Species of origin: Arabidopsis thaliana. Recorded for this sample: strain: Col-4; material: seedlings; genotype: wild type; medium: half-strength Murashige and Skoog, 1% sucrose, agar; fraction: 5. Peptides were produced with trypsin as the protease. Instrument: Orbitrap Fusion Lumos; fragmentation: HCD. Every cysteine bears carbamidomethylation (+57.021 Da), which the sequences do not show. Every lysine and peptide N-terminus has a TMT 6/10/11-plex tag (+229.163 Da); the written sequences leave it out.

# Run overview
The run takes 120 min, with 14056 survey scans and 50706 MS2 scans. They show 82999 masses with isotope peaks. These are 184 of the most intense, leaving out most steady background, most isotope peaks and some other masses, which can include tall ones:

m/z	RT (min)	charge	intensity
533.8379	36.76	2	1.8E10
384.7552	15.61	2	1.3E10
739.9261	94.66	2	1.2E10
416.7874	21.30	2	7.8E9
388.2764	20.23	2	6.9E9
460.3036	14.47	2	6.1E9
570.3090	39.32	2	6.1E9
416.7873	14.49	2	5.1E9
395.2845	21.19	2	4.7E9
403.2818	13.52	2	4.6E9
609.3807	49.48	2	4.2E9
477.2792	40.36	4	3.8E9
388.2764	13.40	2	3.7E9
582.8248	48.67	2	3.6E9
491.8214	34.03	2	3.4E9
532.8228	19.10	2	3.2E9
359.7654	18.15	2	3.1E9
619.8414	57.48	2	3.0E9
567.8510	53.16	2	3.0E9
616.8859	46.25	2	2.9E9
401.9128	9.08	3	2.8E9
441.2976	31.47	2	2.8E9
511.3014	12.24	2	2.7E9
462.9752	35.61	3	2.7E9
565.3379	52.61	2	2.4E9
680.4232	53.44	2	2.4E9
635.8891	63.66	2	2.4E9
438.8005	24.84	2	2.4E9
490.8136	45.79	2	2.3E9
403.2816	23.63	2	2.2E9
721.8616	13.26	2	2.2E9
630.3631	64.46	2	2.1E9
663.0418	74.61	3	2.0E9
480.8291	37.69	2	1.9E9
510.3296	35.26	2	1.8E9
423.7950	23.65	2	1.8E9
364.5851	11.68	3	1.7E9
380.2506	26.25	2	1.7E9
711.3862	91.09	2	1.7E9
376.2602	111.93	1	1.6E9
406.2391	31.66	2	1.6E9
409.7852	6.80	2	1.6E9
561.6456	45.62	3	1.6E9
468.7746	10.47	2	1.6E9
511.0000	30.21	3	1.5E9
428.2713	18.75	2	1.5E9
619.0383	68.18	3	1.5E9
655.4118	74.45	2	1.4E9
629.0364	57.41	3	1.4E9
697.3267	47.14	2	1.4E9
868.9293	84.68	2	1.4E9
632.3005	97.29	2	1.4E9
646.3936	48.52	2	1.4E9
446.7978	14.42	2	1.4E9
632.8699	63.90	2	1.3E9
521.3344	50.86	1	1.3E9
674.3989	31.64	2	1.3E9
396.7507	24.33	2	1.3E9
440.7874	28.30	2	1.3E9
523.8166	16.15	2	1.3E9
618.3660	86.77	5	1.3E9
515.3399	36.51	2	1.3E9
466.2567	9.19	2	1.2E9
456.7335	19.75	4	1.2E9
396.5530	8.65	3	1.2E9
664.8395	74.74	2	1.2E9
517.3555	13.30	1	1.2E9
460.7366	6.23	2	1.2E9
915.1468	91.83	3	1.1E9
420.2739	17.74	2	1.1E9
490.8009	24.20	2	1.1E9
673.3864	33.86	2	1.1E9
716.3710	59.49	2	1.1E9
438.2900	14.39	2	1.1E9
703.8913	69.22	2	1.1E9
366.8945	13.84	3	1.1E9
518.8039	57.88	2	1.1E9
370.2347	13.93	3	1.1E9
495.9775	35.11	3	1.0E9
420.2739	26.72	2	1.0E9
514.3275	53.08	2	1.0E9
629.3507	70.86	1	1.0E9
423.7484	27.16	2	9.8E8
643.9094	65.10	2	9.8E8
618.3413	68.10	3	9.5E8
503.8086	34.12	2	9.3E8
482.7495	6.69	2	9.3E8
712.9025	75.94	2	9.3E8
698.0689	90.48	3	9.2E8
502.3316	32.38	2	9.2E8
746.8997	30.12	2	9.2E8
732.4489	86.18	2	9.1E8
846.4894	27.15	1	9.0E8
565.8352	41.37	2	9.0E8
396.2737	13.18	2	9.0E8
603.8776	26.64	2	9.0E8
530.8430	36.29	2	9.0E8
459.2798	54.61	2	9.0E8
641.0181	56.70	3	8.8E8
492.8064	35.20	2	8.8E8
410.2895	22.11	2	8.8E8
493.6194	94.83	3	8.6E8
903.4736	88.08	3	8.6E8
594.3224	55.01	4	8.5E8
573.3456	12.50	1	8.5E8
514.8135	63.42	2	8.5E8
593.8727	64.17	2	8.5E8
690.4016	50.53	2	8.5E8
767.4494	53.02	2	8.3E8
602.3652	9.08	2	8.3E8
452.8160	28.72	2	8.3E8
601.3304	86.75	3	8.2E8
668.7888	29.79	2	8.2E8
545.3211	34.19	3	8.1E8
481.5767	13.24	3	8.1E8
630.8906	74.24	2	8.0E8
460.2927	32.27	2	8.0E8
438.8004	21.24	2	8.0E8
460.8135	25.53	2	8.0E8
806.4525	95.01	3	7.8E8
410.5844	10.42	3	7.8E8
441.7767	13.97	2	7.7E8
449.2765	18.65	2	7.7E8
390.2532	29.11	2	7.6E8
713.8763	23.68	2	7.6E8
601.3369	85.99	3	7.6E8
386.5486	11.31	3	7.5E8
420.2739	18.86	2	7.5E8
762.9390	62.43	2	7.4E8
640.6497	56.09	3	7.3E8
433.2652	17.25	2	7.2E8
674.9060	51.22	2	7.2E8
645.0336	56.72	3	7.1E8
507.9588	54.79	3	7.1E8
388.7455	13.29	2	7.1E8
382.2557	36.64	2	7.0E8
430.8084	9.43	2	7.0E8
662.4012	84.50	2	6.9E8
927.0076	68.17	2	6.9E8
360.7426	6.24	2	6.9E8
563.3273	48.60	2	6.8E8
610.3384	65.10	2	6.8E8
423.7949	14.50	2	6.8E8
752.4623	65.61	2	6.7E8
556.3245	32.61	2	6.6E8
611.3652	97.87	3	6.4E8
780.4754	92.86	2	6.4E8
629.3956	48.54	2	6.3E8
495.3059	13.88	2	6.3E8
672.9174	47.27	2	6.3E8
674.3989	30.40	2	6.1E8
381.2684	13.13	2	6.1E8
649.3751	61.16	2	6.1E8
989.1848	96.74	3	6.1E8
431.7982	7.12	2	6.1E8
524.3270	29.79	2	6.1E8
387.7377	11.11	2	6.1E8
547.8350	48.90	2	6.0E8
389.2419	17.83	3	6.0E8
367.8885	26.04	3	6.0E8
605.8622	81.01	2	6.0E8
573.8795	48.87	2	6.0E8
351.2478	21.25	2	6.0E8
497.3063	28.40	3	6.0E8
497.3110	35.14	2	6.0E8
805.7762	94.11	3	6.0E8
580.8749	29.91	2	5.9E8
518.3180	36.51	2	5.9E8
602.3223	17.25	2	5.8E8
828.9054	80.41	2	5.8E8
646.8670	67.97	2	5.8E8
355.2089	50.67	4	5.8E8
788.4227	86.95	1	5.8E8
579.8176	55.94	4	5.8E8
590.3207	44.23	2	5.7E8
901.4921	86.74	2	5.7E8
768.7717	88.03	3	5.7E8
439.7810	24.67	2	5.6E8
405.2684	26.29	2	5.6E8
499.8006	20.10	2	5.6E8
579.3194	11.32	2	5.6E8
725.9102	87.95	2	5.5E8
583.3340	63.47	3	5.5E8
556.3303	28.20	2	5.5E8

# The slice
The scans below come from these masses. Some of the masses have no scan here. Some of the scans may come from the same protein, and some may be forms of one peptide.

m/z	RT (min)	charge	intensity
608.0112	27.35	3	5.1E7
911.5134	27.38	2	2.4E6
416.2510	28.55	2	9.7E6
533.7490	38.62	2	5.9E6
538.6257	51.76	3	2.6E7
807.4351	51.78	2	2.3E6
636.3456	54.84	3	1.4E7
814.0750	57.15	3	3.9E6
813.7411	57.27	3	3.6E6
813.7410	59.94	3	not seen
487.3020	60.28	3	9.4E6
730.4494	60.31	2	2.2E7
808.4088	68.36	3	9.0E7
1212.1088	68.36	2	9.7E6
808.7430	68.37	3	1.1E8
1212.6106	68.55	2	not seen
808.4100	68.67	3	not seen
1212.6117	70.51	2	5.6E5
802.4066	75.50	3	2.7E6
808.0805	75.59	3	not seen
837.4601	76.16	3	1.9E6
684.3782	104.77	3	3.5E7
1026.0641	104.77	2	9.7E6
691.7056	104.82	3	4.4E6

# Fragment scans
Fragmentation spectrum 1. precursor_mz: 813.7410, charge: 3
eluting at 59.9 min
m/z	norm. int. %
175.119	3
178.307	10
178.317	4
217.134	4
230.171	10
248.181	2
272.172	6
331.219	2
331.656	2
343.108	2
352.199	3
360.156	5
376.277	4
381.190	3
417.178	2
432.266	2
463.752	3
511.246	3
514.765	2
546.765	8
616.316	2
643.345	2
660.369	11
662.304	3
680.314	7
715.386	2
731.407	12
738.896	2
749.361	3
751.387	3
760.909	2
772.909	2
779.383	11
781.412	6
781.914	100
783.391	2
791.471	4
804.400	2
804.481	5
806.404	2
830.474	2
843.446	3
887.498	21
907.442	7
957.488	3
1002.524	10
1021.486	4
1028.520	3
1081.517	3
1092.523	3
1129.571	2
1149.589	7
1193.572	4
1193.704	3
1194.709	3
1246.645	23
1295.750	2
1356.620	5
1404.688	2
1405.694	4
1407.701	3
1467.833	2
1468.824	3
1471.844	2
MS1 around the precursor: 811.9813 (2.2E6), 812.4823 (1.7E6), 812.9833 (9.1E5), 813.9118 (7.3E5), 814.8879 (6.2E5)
Hits:
1. DM[Oxidation]STVQNATPFN[Deamidated]GVAPSTTVR (0.99)
Assignments: y12 (1246.65); y9 (887.50); y7 (731.41); b5 (779.38); y6 (660.37); cleaved tag (230.17); y10 (1002.52); b6 (907.44); b4 (680.31); y11 (1149.59); int(PFN[Deamidated]) (360.16); b9 (1193.57); b7 (1021.49); b8 (1092.52); y1 (175.12); b4-H2O (662.30); a5 (751.39); b8-CH4SO (1028.52); b7-CH4SO (957.49); b6-CH4SO (843.45); b5-CH4SO (715.39); b4-CH4SO (616.32); b9-CH4SO (1129.57); y6-NH3 (643.35); int(PFN[Deamidated]G) (417.18); y8 (830.47)

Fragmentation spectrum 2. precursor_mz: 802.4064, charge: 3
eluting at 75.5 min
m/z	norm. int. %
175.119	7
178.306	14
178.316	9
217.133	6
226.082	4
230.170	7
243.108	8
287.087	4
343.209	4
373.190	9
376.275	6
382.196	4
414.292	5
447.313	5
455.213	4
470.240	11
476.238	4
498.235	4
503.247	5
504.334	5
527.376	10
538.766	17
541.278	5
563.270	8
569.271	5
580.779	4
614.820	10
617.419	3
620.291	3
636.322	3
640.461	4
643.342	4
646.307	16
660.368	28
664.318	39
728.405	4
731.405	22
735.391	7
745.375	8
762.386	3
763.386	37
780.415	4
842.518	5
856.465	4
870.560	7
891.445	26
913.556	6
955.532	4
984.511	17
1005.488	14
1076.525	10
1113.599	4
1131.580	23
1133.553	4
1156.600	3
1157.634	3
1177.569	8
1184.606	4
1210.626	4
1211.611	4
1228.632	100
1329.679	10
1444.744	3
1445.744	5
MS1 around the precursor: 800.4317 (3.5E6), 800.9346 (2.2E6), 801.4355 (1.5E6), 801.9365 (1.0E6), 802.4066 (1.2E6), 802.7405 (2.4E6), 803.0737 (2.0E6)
Compared with scan 1, the neutral mass is about 34.00 Da lighter. Shared peaks include scan 1's y1, y6 and y7.
Hits:
1. DMSTVQNATPFN[Ammonia-loss]GVAPSTTVR (0.70)
Assignments: y12 (1228.63); b4 (664.32); b5 (763.39); y6 (660.37); b6 (891.45); y11 (1131.58); y7 (731.41); y10 (984.51); b4-H2O (646.31); b7 (1005.49); b8 (1076.53); y12(2+) (614.82); y13 (1329.68); b3 (563.27); b5-H2O (745.38); b9 (1177.57); int(QN) (243.11); cleaved tag (230.17); a5 (735.39); y1 (175.12); int(PFN[Ammonia-loss]GVA) (569.27); y6-NH3 (643.34); y12-H2O (1210.63); b2 (476.24); int(PFN[Ammonia-loss]GV) (498.24); y12-NH3 (1211.61); a4 (636.32)

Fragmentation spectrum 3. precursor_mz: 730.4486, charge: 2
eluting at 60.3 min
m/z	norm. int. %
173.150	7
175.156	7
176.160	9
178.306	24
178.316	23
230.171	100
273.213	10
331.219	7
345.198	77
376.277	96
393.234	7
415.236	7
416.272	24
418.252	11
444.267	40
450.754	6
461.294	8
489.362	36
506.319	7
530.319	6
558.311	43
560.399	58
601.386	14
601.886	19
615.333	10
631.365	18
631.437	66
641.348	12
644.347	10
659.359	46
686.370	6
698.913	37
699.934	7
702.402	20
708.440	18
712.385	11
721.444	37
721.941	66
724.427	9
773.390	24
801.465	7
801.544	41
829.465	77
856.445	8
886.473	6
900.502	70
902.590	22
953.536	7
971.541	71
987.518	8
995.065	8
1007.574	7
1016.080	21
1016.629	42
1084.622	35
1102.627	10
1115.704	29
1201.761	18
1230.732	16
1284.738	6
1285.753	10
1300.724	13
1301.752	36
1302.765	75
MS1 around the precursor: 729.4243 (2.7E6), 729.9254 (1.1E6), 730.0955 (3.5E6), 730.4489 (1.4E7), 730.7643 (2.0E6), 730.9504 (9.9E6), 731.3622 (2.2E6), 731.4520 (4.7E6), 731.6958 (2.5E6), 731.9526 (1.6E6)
Hits:
1. DVNTAVAAIK (0.99)
Assignments: cleaved tag (230.17); y1 (376.28); b1 (345.20); b6 (829.47); b8 (971.54); b7 (900.50); y4 (631.44); prec-NH3(2+) (721.94); y3 (560.40); b4 (659.36); b3 (558.31); y8 (1016.63); y6 (801.54); b2 (444.27); prec-H2O(2+) (721.44); y2 (489.36); b9 (1084.62); y9 (1115.70); a2 (416.27); y7 (902.59); a4 (631.37); b4-H2O (641.35); b5-H2O (712.39); a6 (801.47); b8-H2O (953.54); a3 (530.32)
Probably mixed in: TSPEELTPEEIKK (3+), giving b2 (418.25); b4 (644.35); b5 (773.39); b6 (886.47); b7 (987.52); y6 (1201.76)

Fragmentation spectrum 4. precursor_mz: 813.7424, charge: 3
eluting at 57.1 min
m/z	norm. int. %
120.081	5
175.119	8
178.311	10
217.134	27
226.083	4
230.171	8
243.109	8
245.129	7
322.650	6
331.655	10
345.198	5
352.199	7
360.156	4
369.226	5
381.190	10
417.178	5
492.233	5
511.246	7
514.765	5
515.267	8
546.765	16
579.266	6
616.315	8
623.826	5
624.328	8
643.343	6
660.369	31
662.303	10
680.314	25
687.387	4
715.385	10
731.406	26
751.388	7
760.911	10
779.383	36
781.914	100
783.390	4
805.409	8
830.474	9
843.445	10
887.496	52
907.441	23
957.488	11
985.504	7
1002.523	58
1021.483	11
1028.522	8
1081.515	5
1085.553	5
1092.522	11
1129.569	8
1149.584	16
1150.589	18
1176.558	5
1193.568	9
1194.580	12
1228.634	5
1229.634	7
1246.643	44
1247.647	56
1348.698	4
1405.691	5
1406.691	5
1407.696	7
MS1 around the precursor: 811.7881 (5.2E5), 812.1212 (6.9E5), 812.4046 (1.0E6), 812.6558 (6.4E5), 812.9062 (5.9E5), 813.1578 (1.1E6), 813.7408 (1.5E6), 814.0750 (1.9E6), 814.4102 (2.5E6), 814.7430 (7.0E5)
Same precursor as scan 1, but 3 min earlier. Shared peaks include that scan's y1, y6, y7, y8, y9, y10, y11 and y12.
Hits:
1. DM[Oxidation]STVQNATPFN[Deamidated]GVAPSTTVR (0.99)
Assignments: y10 (1002.52); y12 13C (1247.65); y9 (887.50); y12 (1246.64); b5 (779.38); y6 (660.37); int(PF-CO) (217.13); y7 (731.41); b4 (680.31); b6 (907.44); y11 13C (1150.59); y11 (1149.58); b9 13C (1194.58); b8 (1092.52); b7-CH4SO (957.49); b7 (1021.48); b5-CH4SO (715.39); b6-CH4SO (843.45); b4-H2O (662.30); b9 (1193.57); y8 (830.47); int(QN) (243.11); cleaved tag (230.17); b3-CH4SO (515.27); b9-CH4SO (1129.57); y1 (175.12); b8-CH4SO (1028.52); b4-CH4SO (616.32); y12(2+) 13C (624.33); y10-NH3 (985.50); y12-H2O 13C (1229.63); a5 (751.39); int(PF) (245.13); y6-NH3 (643.34); b3 (579.27); F immonium (120.08); b1 (345.20); b2 (492.23); int(PFN[Deamidated]G) (417.18); y12-H2O (1228.63); y12(2+) (623.83); int(PFN[Deamidated]) (360.16)

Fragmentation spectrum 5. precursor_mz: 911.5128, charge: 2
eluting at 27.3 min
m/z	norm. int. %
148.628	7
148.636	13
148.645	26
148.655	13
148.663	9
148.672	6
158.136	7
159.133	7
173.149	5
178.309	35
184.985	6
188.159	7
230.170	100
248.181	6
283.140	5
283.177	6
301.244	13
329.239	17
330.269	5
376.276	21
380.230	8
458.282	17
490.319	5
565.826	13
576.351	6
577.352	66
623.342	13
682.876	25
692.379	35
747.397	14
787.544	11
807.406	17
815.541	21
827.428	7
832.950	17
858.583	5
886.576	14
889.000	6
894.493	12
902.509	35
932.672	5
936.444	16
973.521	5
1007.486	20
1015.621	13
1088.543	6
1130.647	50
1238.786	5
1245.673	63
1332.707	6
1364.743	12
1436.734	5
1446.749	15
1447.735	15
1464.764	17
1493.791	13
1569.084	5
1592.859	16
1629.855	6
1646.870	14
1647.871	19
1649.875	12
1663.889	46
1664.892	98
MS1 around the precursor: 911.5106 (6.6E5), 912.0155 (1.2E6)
Hits:
1. VEKAEDDSNK (0.99)
Assignments: cleaved tag (230.17); y3 (577.35); b7 (1245.67); b6 (1130.65); prec-H2O(2+) (902.51); y4 (692.38); y8(2+) (682.88); y1 (376.28); b3 (815.54); y7 (1007.49); y5 (807.41); b2 (458.28); b1 (329.24); y6 (936.44); b9 (1446.75); y9(2+) (747.40); b4 (886.58); b5 (1015.62); y9 (1493.79); b7(2+) (623.34); a1 (301.24); b6(2+) (565.83); y8 (1364.74); a3 (787.54); b8 (1332.71); a4 (858.58); y2 (490.32)

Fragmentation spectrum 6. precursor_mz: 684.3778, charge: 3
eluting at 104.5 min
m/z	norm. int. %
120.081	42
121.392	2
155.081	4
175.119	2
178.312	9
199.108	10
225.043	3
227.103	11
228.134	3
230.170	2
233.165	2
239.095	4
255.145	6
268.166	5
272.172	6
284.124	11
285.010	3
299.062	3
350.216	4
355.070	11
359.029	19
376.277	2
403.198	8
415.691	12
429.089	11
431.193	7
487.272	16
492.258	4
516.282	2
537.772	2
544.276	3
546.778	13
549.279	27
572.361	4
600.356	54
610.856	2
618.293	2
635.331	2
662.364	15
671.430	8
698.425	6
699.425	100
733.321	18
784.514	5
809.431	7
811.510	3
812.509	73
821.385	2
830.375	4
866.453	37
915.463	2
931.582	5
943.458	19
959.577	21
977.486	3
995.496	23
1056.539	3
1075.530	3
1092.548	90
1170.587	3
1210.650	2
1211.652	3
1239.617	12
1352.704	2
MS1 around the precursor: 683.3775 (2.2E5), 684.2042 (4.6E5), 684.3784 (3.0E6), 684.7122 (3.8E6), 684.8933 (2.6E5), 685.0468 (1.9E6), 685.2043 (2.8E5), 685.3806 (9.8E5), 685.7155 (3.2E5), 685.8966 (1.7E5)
Hits:
1. GAELVLFPEGFIGGYPR (0.99)
Assignments: b5 (699.43); y10 (1092.55); b6 (812.51); b4 (600.36); F immonium (120.08); y8 (866.45); y5 (549.28); y9 (995.50); b7 (959.58); b3 (487.27); y6 (662.36); y10(2+) (546.78); y11 (1239.62); int(PE) (227.10); int(PEG) (284.12); int(PE-CO) (199.11); a5 (671.43); y7 (809.43); int(FPEG) (431.19); y2-NH3 (255.15); y2 (272.17); a7 (931.58); a6 (784.51); y4 (492.26); a4 (572.36); y10-NH3 (1075.53); int(IGG) (228.13); y9-H2O (977.49); int(PEGFI) (544.28); cleaved tag (230.17); y12 (1352.70); y1 (175.12); y10-H2O(2+) (537.77)

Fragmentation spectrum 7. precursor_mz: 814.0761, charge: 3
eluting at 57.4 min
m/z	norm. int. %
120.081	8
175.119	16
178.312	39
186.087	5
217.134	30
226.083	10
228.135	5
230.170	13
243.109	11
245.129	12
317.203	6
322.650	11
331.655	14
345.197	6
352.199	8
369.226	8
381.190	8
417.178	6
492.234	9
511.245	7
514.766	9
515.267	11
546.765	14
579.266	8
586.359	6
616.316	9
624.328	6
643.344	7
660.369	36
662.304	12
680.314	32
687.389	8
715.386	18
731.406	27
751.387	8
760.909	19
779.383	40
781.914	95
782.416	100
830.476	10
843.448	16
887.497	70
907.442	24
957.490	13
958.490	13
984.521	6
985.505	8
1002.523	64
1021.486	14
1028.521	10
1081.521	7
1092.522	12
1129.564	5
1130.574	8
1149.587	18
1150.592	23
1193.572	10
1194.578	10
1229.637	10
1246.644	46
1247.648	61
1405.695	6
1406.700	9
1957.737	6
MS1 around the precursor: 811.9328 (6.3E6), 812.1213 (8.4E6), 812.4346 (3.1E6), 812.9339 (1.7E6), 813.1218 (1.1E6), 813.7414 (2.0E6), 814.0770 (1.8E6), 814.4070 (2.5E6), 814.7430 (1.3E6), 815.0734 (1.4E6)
Hits:
1. DM[Oxidation]STVQNATPFN[Deamidated]GVAPSTTVR at M+1 (0.90)
Assignments: y9 (887.50); y10 (1002.52); y12 13C (1247.65); y12 (1246.64); b5 (779.38); y6 (660.37); b4 (680.31); int(PF-CO) (217.13); y7 (731.41); b6 (907.44); y11 13C (1150.59); b5-CH4SO (715.39); y11 (1149.59); y1 (175.12); b6-CH4SO (843.45); b7 (1021.49); b7-CH4SO 13C (958.49); b7-CH4SO (957.49); cleaved tag (230.17); b8 (1092.52); b4-H2O (662.30); int(PF) (245.13); int(QN) (243.11); b3-CH4SO (515.27); b8-CH4SO (1028.52); b9 13C (1194.58); y8 (830.48); b9 (1193.57); b4-CH4SO (616.32); b2 (492.23); b9-CH4SO 13C (1130.57); F immonium (120.08); y10-NH3 (985.51); a5 (751.39); b3 (579.27); y6-NH3 (643.34); b1 (345.20); int(PFN[Deamidated]G) (417.18); y10-H2O (984.52); a1 (317.20); int(NA) (186.09); b9-CH4SO (1129.56); int(VQ) (228.14)

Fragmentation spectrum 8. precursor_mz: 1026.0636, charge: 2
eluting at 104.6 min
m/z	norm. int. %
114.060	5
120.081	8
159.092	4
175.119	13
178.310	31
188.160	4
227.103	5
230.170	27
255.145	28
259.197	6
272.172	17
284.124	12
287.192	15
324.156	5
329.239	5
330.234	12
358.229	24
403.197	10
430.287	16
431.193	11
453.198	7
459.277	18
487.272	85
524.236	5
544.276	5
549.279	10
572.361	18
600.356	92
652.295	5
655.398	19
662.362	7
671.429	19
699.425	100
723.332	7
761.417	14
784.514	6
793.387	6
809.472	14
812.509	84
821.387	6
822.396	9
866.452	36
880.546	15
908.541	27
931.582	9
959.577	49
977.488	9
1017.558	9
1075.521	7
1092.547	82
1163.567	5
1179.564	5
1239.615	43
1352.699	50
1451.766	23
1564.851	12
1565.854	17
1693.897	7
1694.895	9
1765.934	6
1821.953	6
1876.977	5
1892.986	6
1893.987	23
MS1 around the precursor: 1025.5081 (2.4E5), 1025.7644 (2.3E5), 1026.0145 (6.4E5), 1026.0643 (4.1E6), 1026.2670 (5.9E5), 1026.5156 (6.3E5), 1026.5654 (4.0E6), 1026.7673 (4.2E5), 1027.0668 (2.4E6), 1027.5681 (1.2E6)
The same neutral mass as scan 6, in a different charge state and at about the same time. Recurring here: that scan's y1, y2, y5, y6, y8, y10, y11 and y12.
Hits:
1. GAELVLFPEGFIGGYPR (0.99)
Assignments: b5 (699.43); b4 (600.36); b3 (487.27); b6 (812.51); y10 (1092.55); y12 (1352.70); b7 (959.58); y11 (1239.62); y8 (866.45); y2-NH3 (255.15); cleaved tag (230.17); b2 (358.23); y13 (1451.77); a5 (671.43); a4 (572.36); a3 (459.28); y14 13C (1565.85); y2 (272.17); b1 (287.19); y1 (175.12); a2 (330.23); y14 (1564.85); int(PEG) (284.12); int(FPEG) (431.19); y5 (549.28); y15 13C (1694.90); a7 (931.58); prec-NH3(2+) (1017.56); y9-H2O (977.49); F immonium (120.08); y15 (1693.90); y10-NH3 (1075.52); y6 (662.36); a6 (784.51); a1 (259.20); int(PEGFI) (544.28); int(PE) (227.10)

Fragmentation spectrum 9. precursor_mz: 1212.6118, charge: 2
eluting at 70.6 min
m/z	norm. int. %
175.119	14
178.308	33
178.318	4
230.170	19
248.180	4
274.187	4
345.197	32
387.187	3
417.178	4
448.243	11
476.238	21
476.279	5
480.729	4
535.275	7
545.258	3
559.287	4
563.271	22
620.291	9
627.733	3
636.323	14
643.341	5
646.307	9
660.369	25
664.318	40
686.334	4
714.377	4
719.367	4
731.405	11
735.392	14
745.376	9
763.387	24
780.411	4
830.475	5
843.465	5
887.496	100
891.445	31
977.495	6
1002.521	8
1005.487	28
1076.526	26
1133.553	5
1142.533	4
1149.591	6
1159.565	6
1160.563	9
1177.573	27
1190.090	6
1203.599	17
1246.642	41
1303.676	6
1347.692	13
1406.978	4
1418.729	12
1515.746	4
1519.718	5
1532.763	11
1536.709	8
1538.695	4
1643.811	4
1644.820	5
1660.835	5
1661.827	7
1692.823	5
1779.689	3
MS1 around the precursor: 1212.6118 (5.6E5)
Hits:
1. DMSTVQNATPFN[Deamidated]GVAPSTTVR at M+1 (0.90)
Assignments: y9 (887.50); y12 (1246.64); b4 (664.32); b1 (345.20); b6 (891.45); b7 (1005.49); b9 (1177.57); b8 (1076.53); y6 (660.37); b5 (763.39); b3 (563.27); b2 (476.24); cleaved tag (230.17); prec-NH3(2+) (1203.60); a5 (735.39); y1 (175.12); a4 (636.32); y13 (1347.69); y14 (1418.73); y15 (1532.76); a2 (448.24); y7 (731.41); b4-H2O (646.31); b9-H2O 13C (1160.56); b5-H2O (745.38); y10 (1002.52); b12 (1536.71); a3 (535.28); y16 13C (1661.83); y11 (1149.59); b9-H2O (1159.57); a7 (977.50); y4 (476.28); y16-NH3 13C (1644.82); y16 (1660.84); y6-NH3 (643.34); y8 (830.48); b14 (1692.82); y15-NH3 (1515.75); y16-NH3 (1643.81); y2 (274.19); y7-NH3 (714.38); int(PFN[Deamidated]G) (417.18); int(PSTT) (387.19); b3-H2O (545.26)

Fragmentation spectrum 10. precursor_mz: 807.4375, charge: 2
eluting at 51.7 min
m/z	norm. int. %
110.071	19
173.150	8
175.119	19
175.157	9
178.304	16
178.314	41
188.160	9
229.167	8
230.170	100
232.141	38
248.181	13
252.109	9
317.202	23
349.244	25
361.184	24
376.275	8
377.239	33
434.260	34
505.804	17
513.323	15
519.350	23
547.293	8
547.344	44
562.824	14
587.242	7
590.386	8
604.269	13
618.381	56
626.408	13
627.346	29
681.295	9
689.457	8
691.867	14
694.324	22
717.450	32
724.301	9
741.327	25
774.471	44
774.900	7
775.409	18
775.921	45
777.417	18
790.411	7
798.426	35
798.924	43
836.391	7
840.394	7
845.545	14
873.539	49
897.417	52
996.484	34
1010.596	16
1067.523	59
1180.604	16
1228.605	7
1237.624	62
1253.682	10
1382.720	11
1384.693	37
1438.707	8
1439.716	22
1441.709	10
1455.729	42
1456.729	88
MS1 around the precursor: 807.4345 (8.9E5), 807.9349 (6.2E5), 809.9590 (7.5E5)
Hits:
1. FGLAVGVHNEEGR (0.99)
Assignments: cleaved tag (230.17); y12 (1237.62); y10 (1067.52); b4 (618.38); y8 (897.42); b7 (873.54); b3 (547.34); b6 (774.47); prec-NH3(2+) (798.92); y2 (232.14); prec-H2O(2+) (798.43); b2 (434.26); y9 (996.48); b1 (377.24); b5 (717.45); b10(2+) (627.35); a1 (349.24); y6 (741.33); y3 (361.18); a3 (519.35); y1 (175.12); H immonium (110.07); b8(2+) (505.80); y11 (1180.60); b8 (1010.60); a7 (845.55); b9(2+) (562.82); b11(2+) (691.87); y5 (604.27); b11 (1382.72); b10 (1253.68); int(HN) (252.11); y6-NH3 (724.30); a5 (689.46); a4 (590.39); y7 (840.39); y5-NH3 (587.24)

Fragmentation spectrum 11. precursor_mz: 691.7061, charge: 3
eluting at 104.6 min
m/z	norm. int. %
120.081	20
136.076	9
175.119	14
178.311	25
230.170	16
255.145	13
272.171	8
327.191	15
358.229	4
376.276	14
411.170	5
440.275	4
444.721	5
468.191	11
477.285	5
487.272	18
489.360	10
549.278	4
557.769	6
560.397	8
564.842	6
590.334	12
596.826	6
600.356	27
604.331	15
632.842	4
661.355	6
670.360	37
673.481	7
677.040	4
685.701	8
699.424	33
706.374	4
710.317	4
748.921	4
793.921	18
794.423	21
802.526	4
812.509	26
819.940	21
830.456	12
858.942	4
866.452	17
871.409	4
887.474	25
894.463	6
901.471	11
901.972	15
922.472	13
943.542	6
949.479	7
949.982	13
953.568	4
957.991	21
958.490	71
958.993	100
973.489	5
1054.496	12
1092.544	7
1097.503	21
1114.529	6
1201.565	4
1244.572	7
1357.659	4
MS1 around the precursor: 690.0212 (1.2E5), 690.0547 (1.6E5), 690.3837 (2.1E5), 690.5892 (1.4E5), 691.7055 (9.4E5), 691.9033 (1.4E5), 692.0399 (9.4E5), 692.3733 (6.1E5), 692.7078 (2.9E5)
Against scan 8, this peptide measures about 21.98 Da heavier. Recurring here: scan 8's b3, b4, b5, b6, y1, y2, y5 and y8. Shifted by that mass: that scan's y10 to 1114.53.
Hits:
1. GAELVLFPEGFIGGYPR + a sodium ion in place of a proton (+21.982 Da) (site open) (0.90)
Assignments: b5 (699.42); b4 (600.36); b6 (812.51); y14(2+) 13C (794.42); y10-NH3 (1097.50); F immonium (120.08); b3 (487.27); y14(2+) (793.92); y8 (866.45); cleaved tag (230.17); y1 (175.12); y2-NH3 (255.15); Y immonium (136.08); prec-H2O(3+) (685.70); y2 (272.17); y11-NH3 (1244.57); y10(2+) (557.77); y10 (1114.53); y5 (549.28); y12-NH3 (1357.66); b2 (358.23)

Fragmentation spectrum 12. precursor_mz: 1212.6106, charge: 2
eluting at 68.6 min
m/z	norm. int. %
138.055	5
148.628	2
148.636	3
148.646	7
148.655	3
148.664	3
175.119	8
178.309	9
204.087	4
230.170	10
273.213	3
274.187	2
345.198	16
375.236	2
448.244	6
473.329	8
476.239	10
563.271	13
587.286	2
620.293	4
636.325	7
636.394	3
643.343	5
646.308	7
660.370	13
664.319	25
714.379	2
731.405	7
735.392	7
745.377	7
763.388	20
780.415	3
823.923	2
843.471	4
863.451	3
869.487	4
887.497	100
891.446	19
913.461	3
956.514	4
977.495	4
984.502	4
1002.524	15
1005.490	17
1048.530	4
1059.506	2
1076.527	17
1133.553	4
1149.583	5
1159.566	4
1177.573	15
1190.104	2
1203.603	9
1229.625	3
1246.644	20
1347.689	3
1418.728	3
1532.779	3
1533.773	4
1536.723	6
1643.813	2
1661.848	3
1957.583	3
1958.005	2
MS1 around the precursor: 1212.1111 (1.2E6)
Hits:
1. DMSTVQNATPFN[Deamidated]GVAPSTTVR at M+1 (0.90)
Assignments: y9 (887.50); b4 (664.32); y12 (1246.64); b5 (763.39); b6 (891.45); b7 (1005.49); b8 (1076.53); b1 (345.20); y10 (1002.52); b9 (1177.57); b3 (563.27); y6 (660.37); cleaved tag (230.17); b2 (476.24); prec-NH3(2+) (1203.60); y1 (175.12); y7 (731.41); a5 (735.39); b4-H2O (646.31); b5-H2O (745.38); a4 (636.33); b12 (1536.72); a2 (448.24); y6-NH3 (643.34); y11 (1149.58); b9-H2O (1159.57); a8 (1048.53); y15 13C (1533.77); a7 (977.50); y9-H2O (869.49); y14 (1418.73); y13 (1347.69); a6 (863.45); y12-NH3 (1229.63); y15 (1532.78); y2 (274.19); y16-NH3 (1643.81); b8-NH3 (1059.51); y7-NH3 (714.38); y3 (375.24); int(PFN[Deamidated]GVA) (587.29)

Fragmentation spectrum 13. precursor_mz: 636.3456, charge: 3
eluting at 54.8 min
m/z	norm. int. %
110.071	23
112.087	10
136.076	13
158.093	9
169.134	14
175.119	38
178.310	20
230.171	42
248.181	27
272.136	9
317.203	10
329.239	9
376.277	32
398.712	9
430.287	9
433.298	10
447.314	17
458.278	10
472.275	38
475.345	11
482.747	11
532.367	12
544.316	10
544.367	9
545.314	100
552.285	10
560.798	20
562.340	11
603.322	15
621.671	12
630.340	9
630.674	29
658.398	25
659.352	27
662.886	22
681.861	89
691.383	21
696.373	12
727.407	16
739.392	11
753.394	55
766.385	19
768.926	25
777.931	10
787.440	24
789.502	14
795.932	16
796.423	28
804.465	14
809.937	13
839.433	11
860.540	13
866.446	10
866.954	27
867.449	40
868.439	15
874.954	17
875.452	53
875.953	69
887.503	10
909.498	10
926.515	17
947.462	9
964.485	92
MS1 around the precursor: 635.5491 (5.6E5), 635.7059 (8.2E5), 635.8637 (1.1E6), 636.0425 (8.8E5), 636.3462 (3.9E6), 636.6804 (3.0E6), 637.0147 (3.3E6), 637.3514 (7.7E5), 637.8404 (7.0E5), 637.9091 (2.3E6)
Hits:
1. SLDIERPTYSNLNR (0.99)
Assignments: b3 (545.31); y8 (964.49); y11(2+) (681.86); b11(2+) (753.39); cleaved tag (230.17); b13(2+) 13C (867.45); y1 (175.12); b6(2+) (472.28); prec-NH3(3+) (630.67); b13(2+) (866.95); b4 (658.40); b5 (787.44); y9(2+) (560.80); y6 (766.39); b6-NH3 (926.52); y5 (603.32); b12(2+) (809.94); Y immonium (136.08); b10(2+) (696.37); y8(2+) (482.75); R-NH3 immonium (112.09); b1 (317.20); y9-NH3(2+) (552.29); y8-NH3 (947.46); prec-H2O(3+) (630.34); b2 (430.29); y1-NH3 (158.09); y2-NH3 (272.14)
Probably mixed in: LSGGDHIHAGTVVGK (3+), giving y1 (376.28); y2 (433.30); y3 (532.37); y6 (789.50); y7 (860.54); b7 (909.50)

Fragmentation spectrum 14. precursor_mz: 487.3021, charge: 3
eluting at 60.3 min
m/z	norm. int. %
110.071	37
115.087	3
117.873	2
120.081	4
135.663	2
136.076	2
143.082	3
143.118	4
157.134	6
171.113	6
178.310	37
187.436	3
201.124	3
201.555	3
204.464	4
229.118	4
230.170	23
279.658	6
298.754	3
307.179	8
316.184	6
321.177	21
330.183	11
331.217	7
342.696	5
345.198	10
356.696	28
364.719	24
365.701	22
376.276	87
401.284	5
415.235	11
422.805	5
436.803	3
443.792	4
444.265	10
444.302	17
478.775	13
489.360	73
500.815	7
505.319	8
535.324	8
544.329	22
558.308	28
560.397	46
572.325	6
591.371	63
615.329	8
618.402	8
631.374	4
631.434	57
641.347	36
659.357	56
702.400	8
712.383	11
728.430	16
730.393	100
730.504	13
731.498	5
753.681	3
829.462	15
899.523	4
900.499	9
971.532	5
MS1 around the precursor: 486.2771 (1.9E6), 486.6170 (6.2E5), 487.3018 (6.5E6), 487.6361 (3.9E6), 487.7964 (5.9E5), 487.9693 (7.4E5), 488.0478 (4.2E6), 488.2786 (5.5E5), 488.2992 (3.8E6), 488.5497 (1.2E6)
Same neutral mass as scan 3, in a different charge state and at about the same time. The peaks in common include scan 3's b4, b6, b7, b8, y1, y2, y3 and y4.
Hits:
1. DVNTAVAAIK (0.99)
Assignments: b5 (730.39); y1 (376.28); y2 (489.36); y4 (631.43); b4 (659.36); y3 (560.40); b4-H2O (641.35); b3 (558.31); cleaved tag (230.17); b6 (829.46); y5 (730.50); b5-H2O (712.38); b1 (345.20); b2 (444.27); b7 (900.50); a5 (702.40); int(AV) (171.11); b8 (971.53); int(AV-CO) (143.12); int(AA-CO) (115.09); int(AA) (143.08)

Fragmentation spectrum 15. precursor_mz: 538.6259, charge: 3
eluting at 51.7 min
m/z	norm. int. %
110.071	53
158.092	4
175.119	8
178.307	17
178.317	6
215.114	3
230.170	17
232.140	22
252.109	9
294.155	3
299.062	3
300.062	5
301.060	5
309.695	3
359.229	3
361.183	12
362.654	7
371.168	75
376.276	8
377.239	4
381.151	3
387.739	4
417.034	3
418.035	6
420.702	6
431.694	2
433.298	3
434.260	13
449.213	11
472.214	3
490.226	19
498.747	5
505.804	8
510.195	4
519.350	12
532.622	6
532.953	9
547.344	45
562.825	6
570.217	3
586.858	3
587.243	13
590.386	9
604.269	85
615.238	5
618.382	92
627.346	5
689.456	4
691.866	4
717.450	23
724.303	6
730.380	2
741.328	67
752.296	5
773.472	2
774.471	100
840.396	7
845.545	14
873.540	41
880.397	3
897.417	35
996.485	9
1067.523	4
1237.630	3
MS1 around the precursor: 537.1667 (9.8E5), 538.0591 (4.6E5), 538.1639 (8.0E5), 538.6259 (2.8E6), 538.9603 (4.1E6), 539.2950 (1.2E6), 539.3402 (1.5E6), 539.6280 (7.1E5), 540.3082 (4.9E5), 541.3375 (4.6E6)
Same neutral mass as scan 10, at another charge and at about the same time. Recurring here: scan 10's y3, y5, y6, y7, y8, y9, y10 and y12.
Hits:
1. FGLAVGVHNEEGR (0.99)
Assignments: b6 (774.47); b4 (618.38); y5 (604.27); y6(2+) (371.17); y6 (741.33); H immonium (110.07); b3 (547.34); b7 (873.54); y8 (897.42); b5 (717.45); y2 (232.14); y4 (490.23); cleaved tag (230.17); a7 (845.55); b2 (434.26); y5-NH3 (587.24); a3 (519.35); y3 (361.18); y8(2+) (449.21); prec-NH3(3+) (532.95); y9 (996.49); int(HN) (252.11); a4 (590.39); y1 (175.12); b8(2+) (505.80); y7 (840.40); y6-NH3(2+) (362.65); y6-NH3 (724.30); b9(2+) (562.83); y7(2+) (420.70); prec-H2O(3+) (532.62); b10(2+) (627.35); y9(2+) (498.75); y10 (1067.52); b1 (377.24); y1-NH3 (158.09); b11(2+) (691.87); int(HNEE) (510.20); a5 (689.46); y4-H2O (472.21); int(GVH) (294.16); y12 (1237.63); y8-NH3 (880.40); int(HNE) (381.15); y2-NH3 (215.11)

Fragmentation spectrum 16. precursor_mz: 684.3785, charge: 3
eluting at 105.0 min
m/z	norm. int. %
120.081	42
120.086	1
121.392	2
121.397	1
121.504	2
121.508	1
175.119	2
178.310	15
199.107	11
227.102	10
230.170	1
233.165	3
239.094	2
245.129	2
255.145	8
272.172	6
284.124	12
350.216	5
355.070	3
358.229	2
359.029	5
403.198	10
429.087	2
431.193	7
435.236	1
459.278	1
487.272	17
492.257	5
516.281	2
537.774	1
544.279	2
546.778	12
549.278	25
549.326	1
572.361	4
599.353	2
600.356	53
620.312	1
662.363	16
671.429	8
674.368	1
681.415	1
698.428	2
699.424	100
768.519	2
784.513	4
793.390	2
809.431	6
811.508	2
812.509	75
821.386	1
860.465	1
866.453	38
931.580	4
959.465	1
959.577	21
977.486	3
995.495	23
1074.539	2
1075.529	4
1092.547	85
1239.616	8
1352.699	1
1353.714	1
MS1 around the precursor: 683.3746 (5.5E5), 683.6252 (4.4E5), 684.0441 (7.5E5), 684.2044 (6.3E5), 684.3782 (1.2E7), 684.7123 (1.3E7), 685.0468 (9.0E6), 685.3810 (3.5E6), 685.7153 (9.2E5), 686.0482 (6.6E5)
Same neutral mass as scan 8, at another charge and at about the same time. Recurring here: that scan's y1, y2, y5, y6, y8, y10, y11 and y12.
Hits:
1. GAELVLFPEGFIGGYPR (0.99)
Assignments: b5 (699.42); y10 (1092.55); b6 (812.51); b4 (600.36); F immonium (120.08); y8 (866.45); y5 (549.28); y9 (995.50); b7 (959.58); b3 (487.27); y6 (662.36); int(PEG) (284.12); y10(2+) (546.78); int(PE-CO) (199.11); int(PE) (227.10); a5 (671.43); y2-NH3 (255.15); y11 (1239.62); int(FPEG) (431.19); y7 (809.43); y2 (272.17); y4 (492.26); a6 (784.51); y10-NH3 (1075.53); a7 (931.58); a4 (572.36); y9-H2O (977.49); y1 (175.12); y10-H2O (1074.54); b2 (358.23); int(PEGFI) (544.28); int(FP) (245.13); y11(2+) (620.31); y12 13C (1353.71); a3 (459.28); y12 (1352.70); cleaved tag (230.17); y3 (435.24); y10-H2O(2+) (537.77); b5-H2O (681.42)

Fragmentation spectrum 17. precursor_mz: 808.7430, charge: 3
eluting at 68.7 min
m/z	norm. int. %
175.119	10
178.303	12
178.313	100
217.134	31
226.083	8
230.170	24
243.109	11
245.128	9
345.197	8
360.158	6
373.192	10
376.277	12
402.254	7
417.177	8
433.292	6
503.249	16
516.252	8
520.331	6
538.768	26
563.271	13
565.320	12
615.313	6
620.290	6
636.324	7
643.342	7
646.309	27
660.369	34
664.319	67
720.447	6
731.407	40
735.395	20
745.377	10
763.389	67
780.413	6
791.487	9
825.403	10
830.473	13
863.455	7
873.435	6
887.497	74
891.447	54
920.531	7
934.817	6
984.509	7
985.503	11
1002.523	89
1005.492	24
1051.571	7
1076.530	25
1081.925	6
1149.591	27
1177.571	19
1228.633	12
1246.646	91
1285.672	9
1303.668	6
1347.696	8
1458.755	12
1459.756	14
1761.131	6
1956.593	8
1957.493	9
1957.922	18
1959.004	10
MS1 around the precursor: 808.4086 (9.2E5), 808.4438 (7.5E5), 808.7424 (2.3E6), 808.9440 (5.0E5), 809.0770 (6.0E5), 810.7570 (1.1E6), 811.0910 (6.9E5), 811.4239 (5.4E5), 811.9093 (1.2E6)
Hits:
1. DMSTVQNATPFN[Deamidated]GVAPSTTVR at M+1 (0.90)
Assignments: y12 (1246.65); y10 (1002.52); y9 (887.50); b5 (763.39); b4 (664.32); b6 (891.45); y7 (731.41); y6 (660.37); int(PF-CO) (217.13); y11 (1149.59); b4-H2O (646.31); b8 (1076.53); b7 (1005.49); cleaved tag (230.17); a5 (735.40); b9 (1177.57); y8 (830.47); b3 (563.27); y12-H2O (1228.63); int(QN) (243.11); y10-NH3 (985.50); y1 (175.12); b5-H2O (745.38); int(PF) (245.13); int(PFN[Deamidated]G) (417.18); b1 (345.20); y13 (1347.70); y6-NH3 (643.34); a4 (636.32); a6 (863.46); y10-H2O (984.51); int(PFN[Deamidated]) (360.16); y12-NH3(2+) (615.31); b6-H2O (873.44)

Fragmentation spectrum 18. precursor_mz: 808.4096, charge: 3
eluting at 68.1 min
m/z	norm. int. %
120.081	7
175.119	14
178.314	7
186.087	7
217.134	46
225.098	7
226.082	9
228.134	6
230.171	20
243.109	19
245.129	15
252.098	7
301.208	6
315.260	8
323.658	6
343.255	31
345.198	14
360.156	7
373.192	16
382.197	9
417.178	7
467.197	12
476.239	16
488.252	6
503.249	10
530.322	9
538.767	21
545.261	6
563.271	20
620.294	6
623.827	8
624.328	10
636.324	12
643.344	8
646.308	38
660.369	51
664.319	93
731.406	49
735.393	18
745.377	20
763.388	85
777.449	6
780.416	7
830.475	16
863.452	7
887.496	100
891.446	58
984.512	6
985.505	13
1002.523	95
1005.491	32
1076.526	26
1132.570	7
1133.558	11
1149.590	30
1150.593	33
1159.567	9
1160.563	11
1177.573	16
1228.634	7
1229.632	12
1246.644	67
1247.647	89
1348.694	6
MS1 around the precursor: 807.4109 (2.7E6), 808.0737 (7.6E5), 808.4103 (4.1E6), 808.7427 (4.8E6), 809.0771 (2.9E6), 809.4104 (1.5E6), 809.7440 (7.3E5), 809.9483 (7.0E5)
Relative to scan 1, this peptide measures about 15.99 Da lighter. Recurring here: scan 1's y1, y6, y7, y8, y9, y10, y11 and y12. Shifted by that mass: that scan's b4 to 664.32, b5 to 763.39, b6 to 891.45, b7 to 1005.49, b8 to 1076.53.
Hits:
1. DMSTVQNATPFN[Deamidated]GVAPSTTVR (0.99)
Assignments: y9 (887.50); y10 (1002.52); b4 (664.32); y12 13C (1247.65); b5 (763.39); y12 (1246.64); b6 (891.45); y6 (660.37); y7 (731.41); int(PF-CO) (217.13); b4-H2O (646.31); y11 13C (1150.59); b7 (1005.49); y11 (1149.59); b8 (1076.53); b3 (563.27); cleaved tag (230.17); b5-H2O (745.38); int(QN) (243.11); a5 (735.39); b9 (1177.57); y8 (830.48); b2 (476.24); int(PF) (245.13); y1 (175.12); b1 (345.20); y10-NH3 (985.51); a4 (636.32); b9-H2O 13C (1160.56); y12(2+) 13C (624.33); b9-H2O (1159.57); y6-NH3 (643.34); y12(2+) (623.83); a6 (863.45); int(PFN[Deamidated]G) (417.18); F immonium (120.08); int(PFN[Deamidated]) (360.16); y12-H2O (1228.63); int(NA) (186.09); y11-NH3 (1132.57); int(VQ) (228.13); y10-H2O (984.51); b3-H2O (545.26)

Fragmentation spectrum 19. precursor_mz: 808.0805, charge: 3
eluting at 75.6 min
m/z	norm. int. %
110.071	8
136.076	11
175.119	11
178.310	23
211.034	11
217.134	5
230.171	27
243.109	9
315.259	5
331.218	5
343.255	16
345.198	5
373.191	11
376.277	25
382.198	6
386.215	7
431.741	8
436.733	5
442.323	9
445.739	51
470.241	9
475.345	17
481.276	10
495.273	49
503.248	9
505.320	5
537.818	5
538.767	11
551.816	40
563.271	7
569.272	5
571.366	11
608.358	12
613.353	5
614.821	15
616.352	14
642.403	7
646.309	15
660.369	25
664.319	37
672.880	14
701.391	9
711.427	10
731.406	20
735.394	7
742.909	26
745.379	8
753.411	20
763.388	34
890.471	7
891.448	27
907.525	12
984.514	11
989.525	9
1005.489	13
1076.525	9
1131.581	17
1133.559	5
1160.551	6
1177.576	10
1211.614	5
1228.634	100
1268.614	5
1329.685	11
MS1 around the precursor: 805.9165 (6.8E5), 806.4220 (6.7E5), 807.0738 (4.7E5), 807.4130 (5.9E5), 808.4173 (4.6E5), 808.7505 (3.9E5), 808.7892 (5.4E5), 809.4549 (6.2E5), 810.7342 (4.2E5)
Against scan 18, the neutral mass is about 0.99 Da lighter. Shared peaks include that scan's b5, b6, b7, b8, b9, y1, y6 and y7.
Hits:
1. DMSTVQNATPFNGVAPSTTVR (0.99)
Assignments: y12-NH3 (1228.63); b4 (664.32); b5 (763.39); b6 (891.45); cleaved tag (230.17); y6 (660.37); y7 (731.41); y11-NH3 (1131.58); b4-H2O (646.31); y12-NH3(2+) (614.82); b7 (1005.49); y13-NH3 (1329.69); y10-NH3 (984.51); y1 (175.12); b9 (1177.58); b8 (1076.53); b5-H2O (745.38); a5 (735.39); b3 (563.27); b9-NH3 (1160.55); b1 (345.20); prec(2+) (1211.61)

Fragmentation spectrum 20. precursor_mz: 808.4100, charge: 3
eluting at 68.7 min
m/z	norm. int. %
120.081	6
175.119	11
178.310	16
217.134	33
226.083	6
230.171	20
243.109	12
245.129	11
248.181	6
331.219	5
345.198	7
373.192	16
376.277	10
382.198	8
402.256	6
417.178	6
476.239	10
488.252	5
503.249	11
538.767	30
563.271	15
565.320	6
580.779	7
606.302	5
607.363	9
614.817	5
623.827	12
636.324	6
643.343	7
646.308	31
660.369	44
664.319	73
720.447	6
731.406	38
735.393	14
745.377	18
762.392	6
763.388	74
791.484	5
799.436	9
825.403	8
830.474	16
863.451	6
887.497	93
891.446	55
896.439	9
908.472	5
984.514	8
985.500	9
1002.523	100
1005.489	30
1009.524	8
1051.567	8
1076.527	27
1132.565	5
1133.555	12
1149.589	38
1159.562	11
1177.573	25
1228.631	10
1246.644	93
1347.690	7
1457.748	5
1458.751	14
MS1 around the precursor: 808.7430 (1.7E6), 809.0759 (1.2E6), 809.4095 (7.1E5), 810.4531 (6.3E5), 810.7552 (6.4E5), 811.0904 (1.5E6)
Same precursor as scan 18. Shared peaks include scan 18's y6, y7, y8, y9, y10, y11, y12 and y12(2+).
Hits:
1. DMSTVQNATPFN[Deamidated]GVAPSTTVR (0.99)
Assignments: y10 (1002.52); y9 (887.50); y12 (1246.64); b5 (763.39); b4 (664.32); b6 (891.45); y6 (660.37); y7 (731.41); y11 (1149.59); int(PF-CO) (217.13); b4-H2O (646.31); b7 (1005.49); b8 (1076.53); b9 (1177.57); cleaved tag (230.17); b5-H2O (745.38); y8 (830.47); b3 (563.27); a5 (735.39); int(QN) (243.11); y12(2+) (623.83); y1 (175.12); b9-H2O (1159.56); int(PF) (245.13); b2 (476.24); y12-H2O (1228.63); y10-NH3 (985.50); y10-H2O (984.51); y6-NH3 (643.34); y13 (1347.69); b1 (345.20); F immonium (120.08); a4 (636.32); int(PFN[Deamidated]G) (417.18); a6 (863.45); y12-H2O(2+) (614.82); y11-NH3 (1132.57)

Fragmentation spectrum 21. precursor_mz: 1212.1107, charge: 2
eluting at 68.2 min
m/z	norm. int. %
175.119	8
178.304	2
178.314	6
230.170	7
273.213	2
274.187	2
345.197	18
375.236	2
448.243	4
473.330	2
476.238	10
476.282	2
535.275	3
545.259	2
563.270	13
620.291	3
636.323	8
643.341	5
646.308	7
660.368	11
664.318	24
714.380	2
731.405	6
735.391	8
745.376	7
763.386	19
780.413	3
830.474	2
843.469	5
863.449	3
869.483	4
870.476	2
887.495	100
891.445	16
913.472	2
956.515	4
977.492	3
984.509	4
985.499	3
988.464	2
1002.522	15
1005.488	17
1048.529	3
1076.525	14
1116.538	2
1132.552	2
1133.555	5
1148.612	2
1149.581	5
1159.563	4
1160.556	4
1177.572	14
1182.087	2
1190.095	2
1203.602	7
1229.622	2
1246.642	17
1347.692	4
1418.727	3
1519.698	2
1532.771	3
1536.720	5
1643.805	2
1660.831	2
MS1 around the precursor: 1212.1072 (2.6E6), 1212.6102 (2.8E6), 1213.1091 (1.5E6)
The same neutral mass as scan 18, in a different charge state and at about the same time. Shared peaks include scan 18's y1, y6, y7, y8, y9, y10, y11 and y12.
Hits:
1. DMSTVQNATPFN[Deamidated]GVAPSTTVR (0.99)
Assignments: y9 (887.50); b4 (664.32); b5 (763.39); b1 (345.20); b7 (1005.49); y12 (1246.64); b6 (891.45); y10 (1002.52); b9 (1177.57); b8 (1076.53); b3 (563.27); y6 (660.37); b2 (476.24); a5 (735.39); y1 (175.12); a4 (636.32); cleaved tag (230.17); prec-NH3(2+) (1203.60); b5-H2O (745.38); b4-H2O (646.31); y7 (731.41); b12 (1536.72); y6-NH3 (643.34); y11 (1149.58); b9-NH3 (1160.56); a2 (448.24); y10-H2O (984.51); y13 (1347.69); b9-H2O (1159.56); y9-H2O (869.48); a6 (863.45); y10-NH3 (985.50); y15 (1532.77); y14 (1418.73); a7 (977.49); a3 (535.28); a8 (1048.53); y16 (1660.83); y9-NH3 (870.48); y7-NH3 (714.38); y16-NH3 (1643.81); b12-NH3 (1519.70); y8 (830.47); b7-NH3 (988.46); y3 (375.24); y12-NH3 (1229.62); b3-H2O (545.26); y2 (274.19); y4 (476.28)

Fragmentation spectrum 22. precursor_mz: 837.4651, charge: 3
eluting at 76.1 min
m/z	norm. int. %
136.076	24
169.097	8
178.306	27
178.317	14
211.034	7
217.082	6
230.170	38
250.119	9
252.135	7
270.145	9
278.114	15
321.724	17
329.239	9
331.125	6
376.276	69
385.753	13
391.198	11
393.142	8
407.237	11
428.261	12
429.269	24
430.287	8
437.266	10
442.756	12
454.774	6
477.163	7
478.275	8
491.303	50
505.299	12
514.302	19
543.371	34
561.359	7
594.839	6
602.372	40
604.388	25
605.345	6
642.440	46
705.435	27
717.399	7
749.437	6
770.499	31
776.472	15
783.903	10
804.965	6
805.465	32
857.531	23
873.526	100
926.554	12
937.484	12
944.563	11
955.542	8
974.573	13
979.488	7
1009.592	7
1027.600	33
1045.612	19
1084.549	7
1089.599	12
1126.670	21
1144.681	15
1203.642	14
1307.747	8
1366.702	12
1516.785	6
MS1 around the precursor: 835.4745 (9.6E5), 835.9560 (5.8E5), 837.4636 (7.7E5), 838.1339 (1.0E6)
Hits:
1. VTIVQSSTVYNDTPATIDK (0.60)
2. VTIVQSSTVYNDTPATLDK (0.40)
The I/L forms fit the peaks equally well.
Assignments (best match): y6 (873.53); y1 (376.28); y2 (491.30); b4 (642.44); cleaved tag (230.17); b3 (543.37); b8-H2O (1027.60); b5 (770.50); y4 (705.44); y3 (604.39); Y immonium (136.08); b6 (857.53); b9-H2O (1126.67); b8 (1045.61); b9 (1144.68); int(YN) (278.11); y5 (776.47); y9 (1203.64); y7 (974.57); y10 (1366.70); y6-H2O(2+) (428.26); b7-H2O (926.55); y8 (1089.60); b7 (944.56); y6(2+) (437.27); int(TPA) (270.15); b1 (329.24); int(YN-CO) (250.12); b2 (430.29); int(YND) (393.14); int(PA) (169.10); b10 (1307.75); int(TPA-H2O) (252.14); int(NDT) (331.13); int(DT) (217.08)

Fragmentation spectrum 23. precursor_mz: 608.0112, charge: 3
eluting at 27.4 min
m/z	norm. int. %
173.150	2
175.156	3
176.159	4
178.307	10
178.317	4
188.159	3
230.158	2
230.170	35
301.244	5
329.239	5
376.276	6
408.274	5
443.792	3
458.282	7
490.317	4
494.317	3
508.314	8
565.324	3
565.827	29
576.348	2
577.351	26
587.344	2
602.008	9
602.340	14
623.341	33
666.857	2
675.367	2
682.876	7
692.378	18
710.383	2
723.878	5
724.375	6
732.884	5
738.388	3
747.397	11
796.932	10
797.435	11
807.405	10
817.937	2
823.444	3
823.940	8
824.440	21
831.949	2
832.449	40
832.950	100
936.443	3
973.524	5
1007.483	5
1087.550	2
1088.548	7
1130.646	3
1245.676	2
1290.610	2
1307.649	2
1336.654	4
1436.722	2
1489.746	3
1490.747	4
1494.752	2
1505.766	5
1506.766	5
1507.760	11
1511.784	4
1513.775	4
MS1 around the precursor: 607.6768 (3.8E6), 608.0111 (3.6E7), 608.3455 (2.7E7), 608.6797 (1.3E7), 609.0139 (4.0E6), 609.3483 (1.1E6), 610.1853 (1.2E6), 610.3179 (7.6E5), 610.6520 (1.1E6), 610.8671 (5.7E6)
Same neutral mass as scan 5, in a different charge state and at about the same time. Recurring here: that scan's y2, y3, y4, y5, y6, y7, y8(2+) and y9(2+).
Hits:
1. VEKAEDDSNK (0.99)
Assignments: cleaved tag (230.17); b7(2+) (623.34); b6(2+) (565.83); y3 (577.35); y4 (692.38); prec-NH3(3+) (602.34); y9(2+) (747.40); y5 (807.41); prec-H2O(3+) (602.01); b5(2+) (508.31); b2 (458.28); y8(2+) (682.88); y1 (376.28); b9(2+) 13C (724.38); a1 (301.24); b1 (329.24); b9(2+) (723.88); y7 (1007.48); b3(2+) (408.27); y2 (490.32); y6 (936.44); y9-H2O(2+) (738.39); b4(2+) (443.79); b6 (1130.65); b7 (1245.68); b8(2+) (666.86)

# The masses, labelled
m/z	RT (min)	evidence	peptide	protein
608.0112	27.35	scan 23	VEKAEDDSNK	NIT1 (or a close relative)
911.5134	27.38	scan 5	VEKAEDDSNK	NIT1 (or a close relative)
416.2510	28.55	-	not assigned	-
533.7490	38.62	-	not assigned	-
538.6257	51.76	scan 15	FGLAVGVHNEEGR	NIT1 (or a close relative)
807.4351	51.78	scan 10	FGLAVGVHNEEGR	NIT1 (or a close relative)
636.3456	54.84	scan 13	SLDIERPTYSNLNR	TUBA1
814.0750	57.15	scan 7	DM[Oxidation]STVQNATPFN[Deamidated]GVAPSTTVR at M+1	NIT1
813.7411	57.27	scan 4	DM[Oxidation]STVQNATPFN[Deamidated]GVAPSTTVR	NIT1
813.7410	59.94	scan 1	DM[Oxidation]STVQNATPFN[Deamidated]GVAPSTTVR	NIT1
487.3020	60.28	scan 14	DVNTAVAAIK	TUBA1
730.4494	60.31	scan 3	DVNTAVAAIK	TUBA1
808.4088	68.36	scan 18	DMSTVQNATPFN[Deamidated]GVAPSTTVR	NIT1
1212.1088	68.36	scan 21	DMSTVQNATPFN[Deamidated]GVAPSTTVR	NIT1
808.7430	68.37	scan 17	DMSTVQNATPFN[Deamidated]GVAPSTTVR at M+1	NIT1
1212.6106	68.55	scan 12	DMSTVQNATPFN[Deamidated]GVAPSTTVR at M+1	NIT1
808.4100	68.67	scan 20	DMSTVQNATPFN[Deamidated]GVAPSTTVR	NIT1
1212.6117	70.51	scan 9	DMSTVQNATPFN[Deamidated]GVAPSTTVR at M+1	NIT1
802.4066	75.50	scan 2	DMSTVQNATPFN[Ammonia-loss]GVAPSTTVR (uncertain)	NIT1, if the peptide is right
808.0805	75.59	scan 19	DMSTVQNATPFNGVAPSTTVR	NIT1
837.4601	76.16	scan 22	VTIVQSSTVYNDTPATIDK (I or L uncertain)	NIT1 (or a close relative)
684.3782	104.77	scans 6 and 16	GAELVLFPEGFIGGYPR	NIT1
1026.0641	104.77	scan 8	GAELVLFPEGFIGGYPR	NIT1
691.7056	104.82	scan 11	GAELVLFPEGFIGGYPR with a sodium ion in place of a proton (+21.982 Da); the site is not settled	NIT1

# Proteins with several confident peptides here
- Scans 1, 4, 5, 6, 7, 8, 9, 10, 11, 12, 15, 16, 17, 18, 19, 20, 21, 22 and 23: 5 peptides of Nitrilase 1 (NIT1, P32961). These scans cover residues 6-45, 57-73, 77-89 and 337-346 of its 346 residues. 3 of the peptides could also come from a close relative. Scan 2 may belong here too.
- Scans 3, 13 and 14: 2 peptides of Tubulin alpha-1 chain (TUBA1, P11139). These scans cover residues 216-229 and 327-336 of its 450 residues.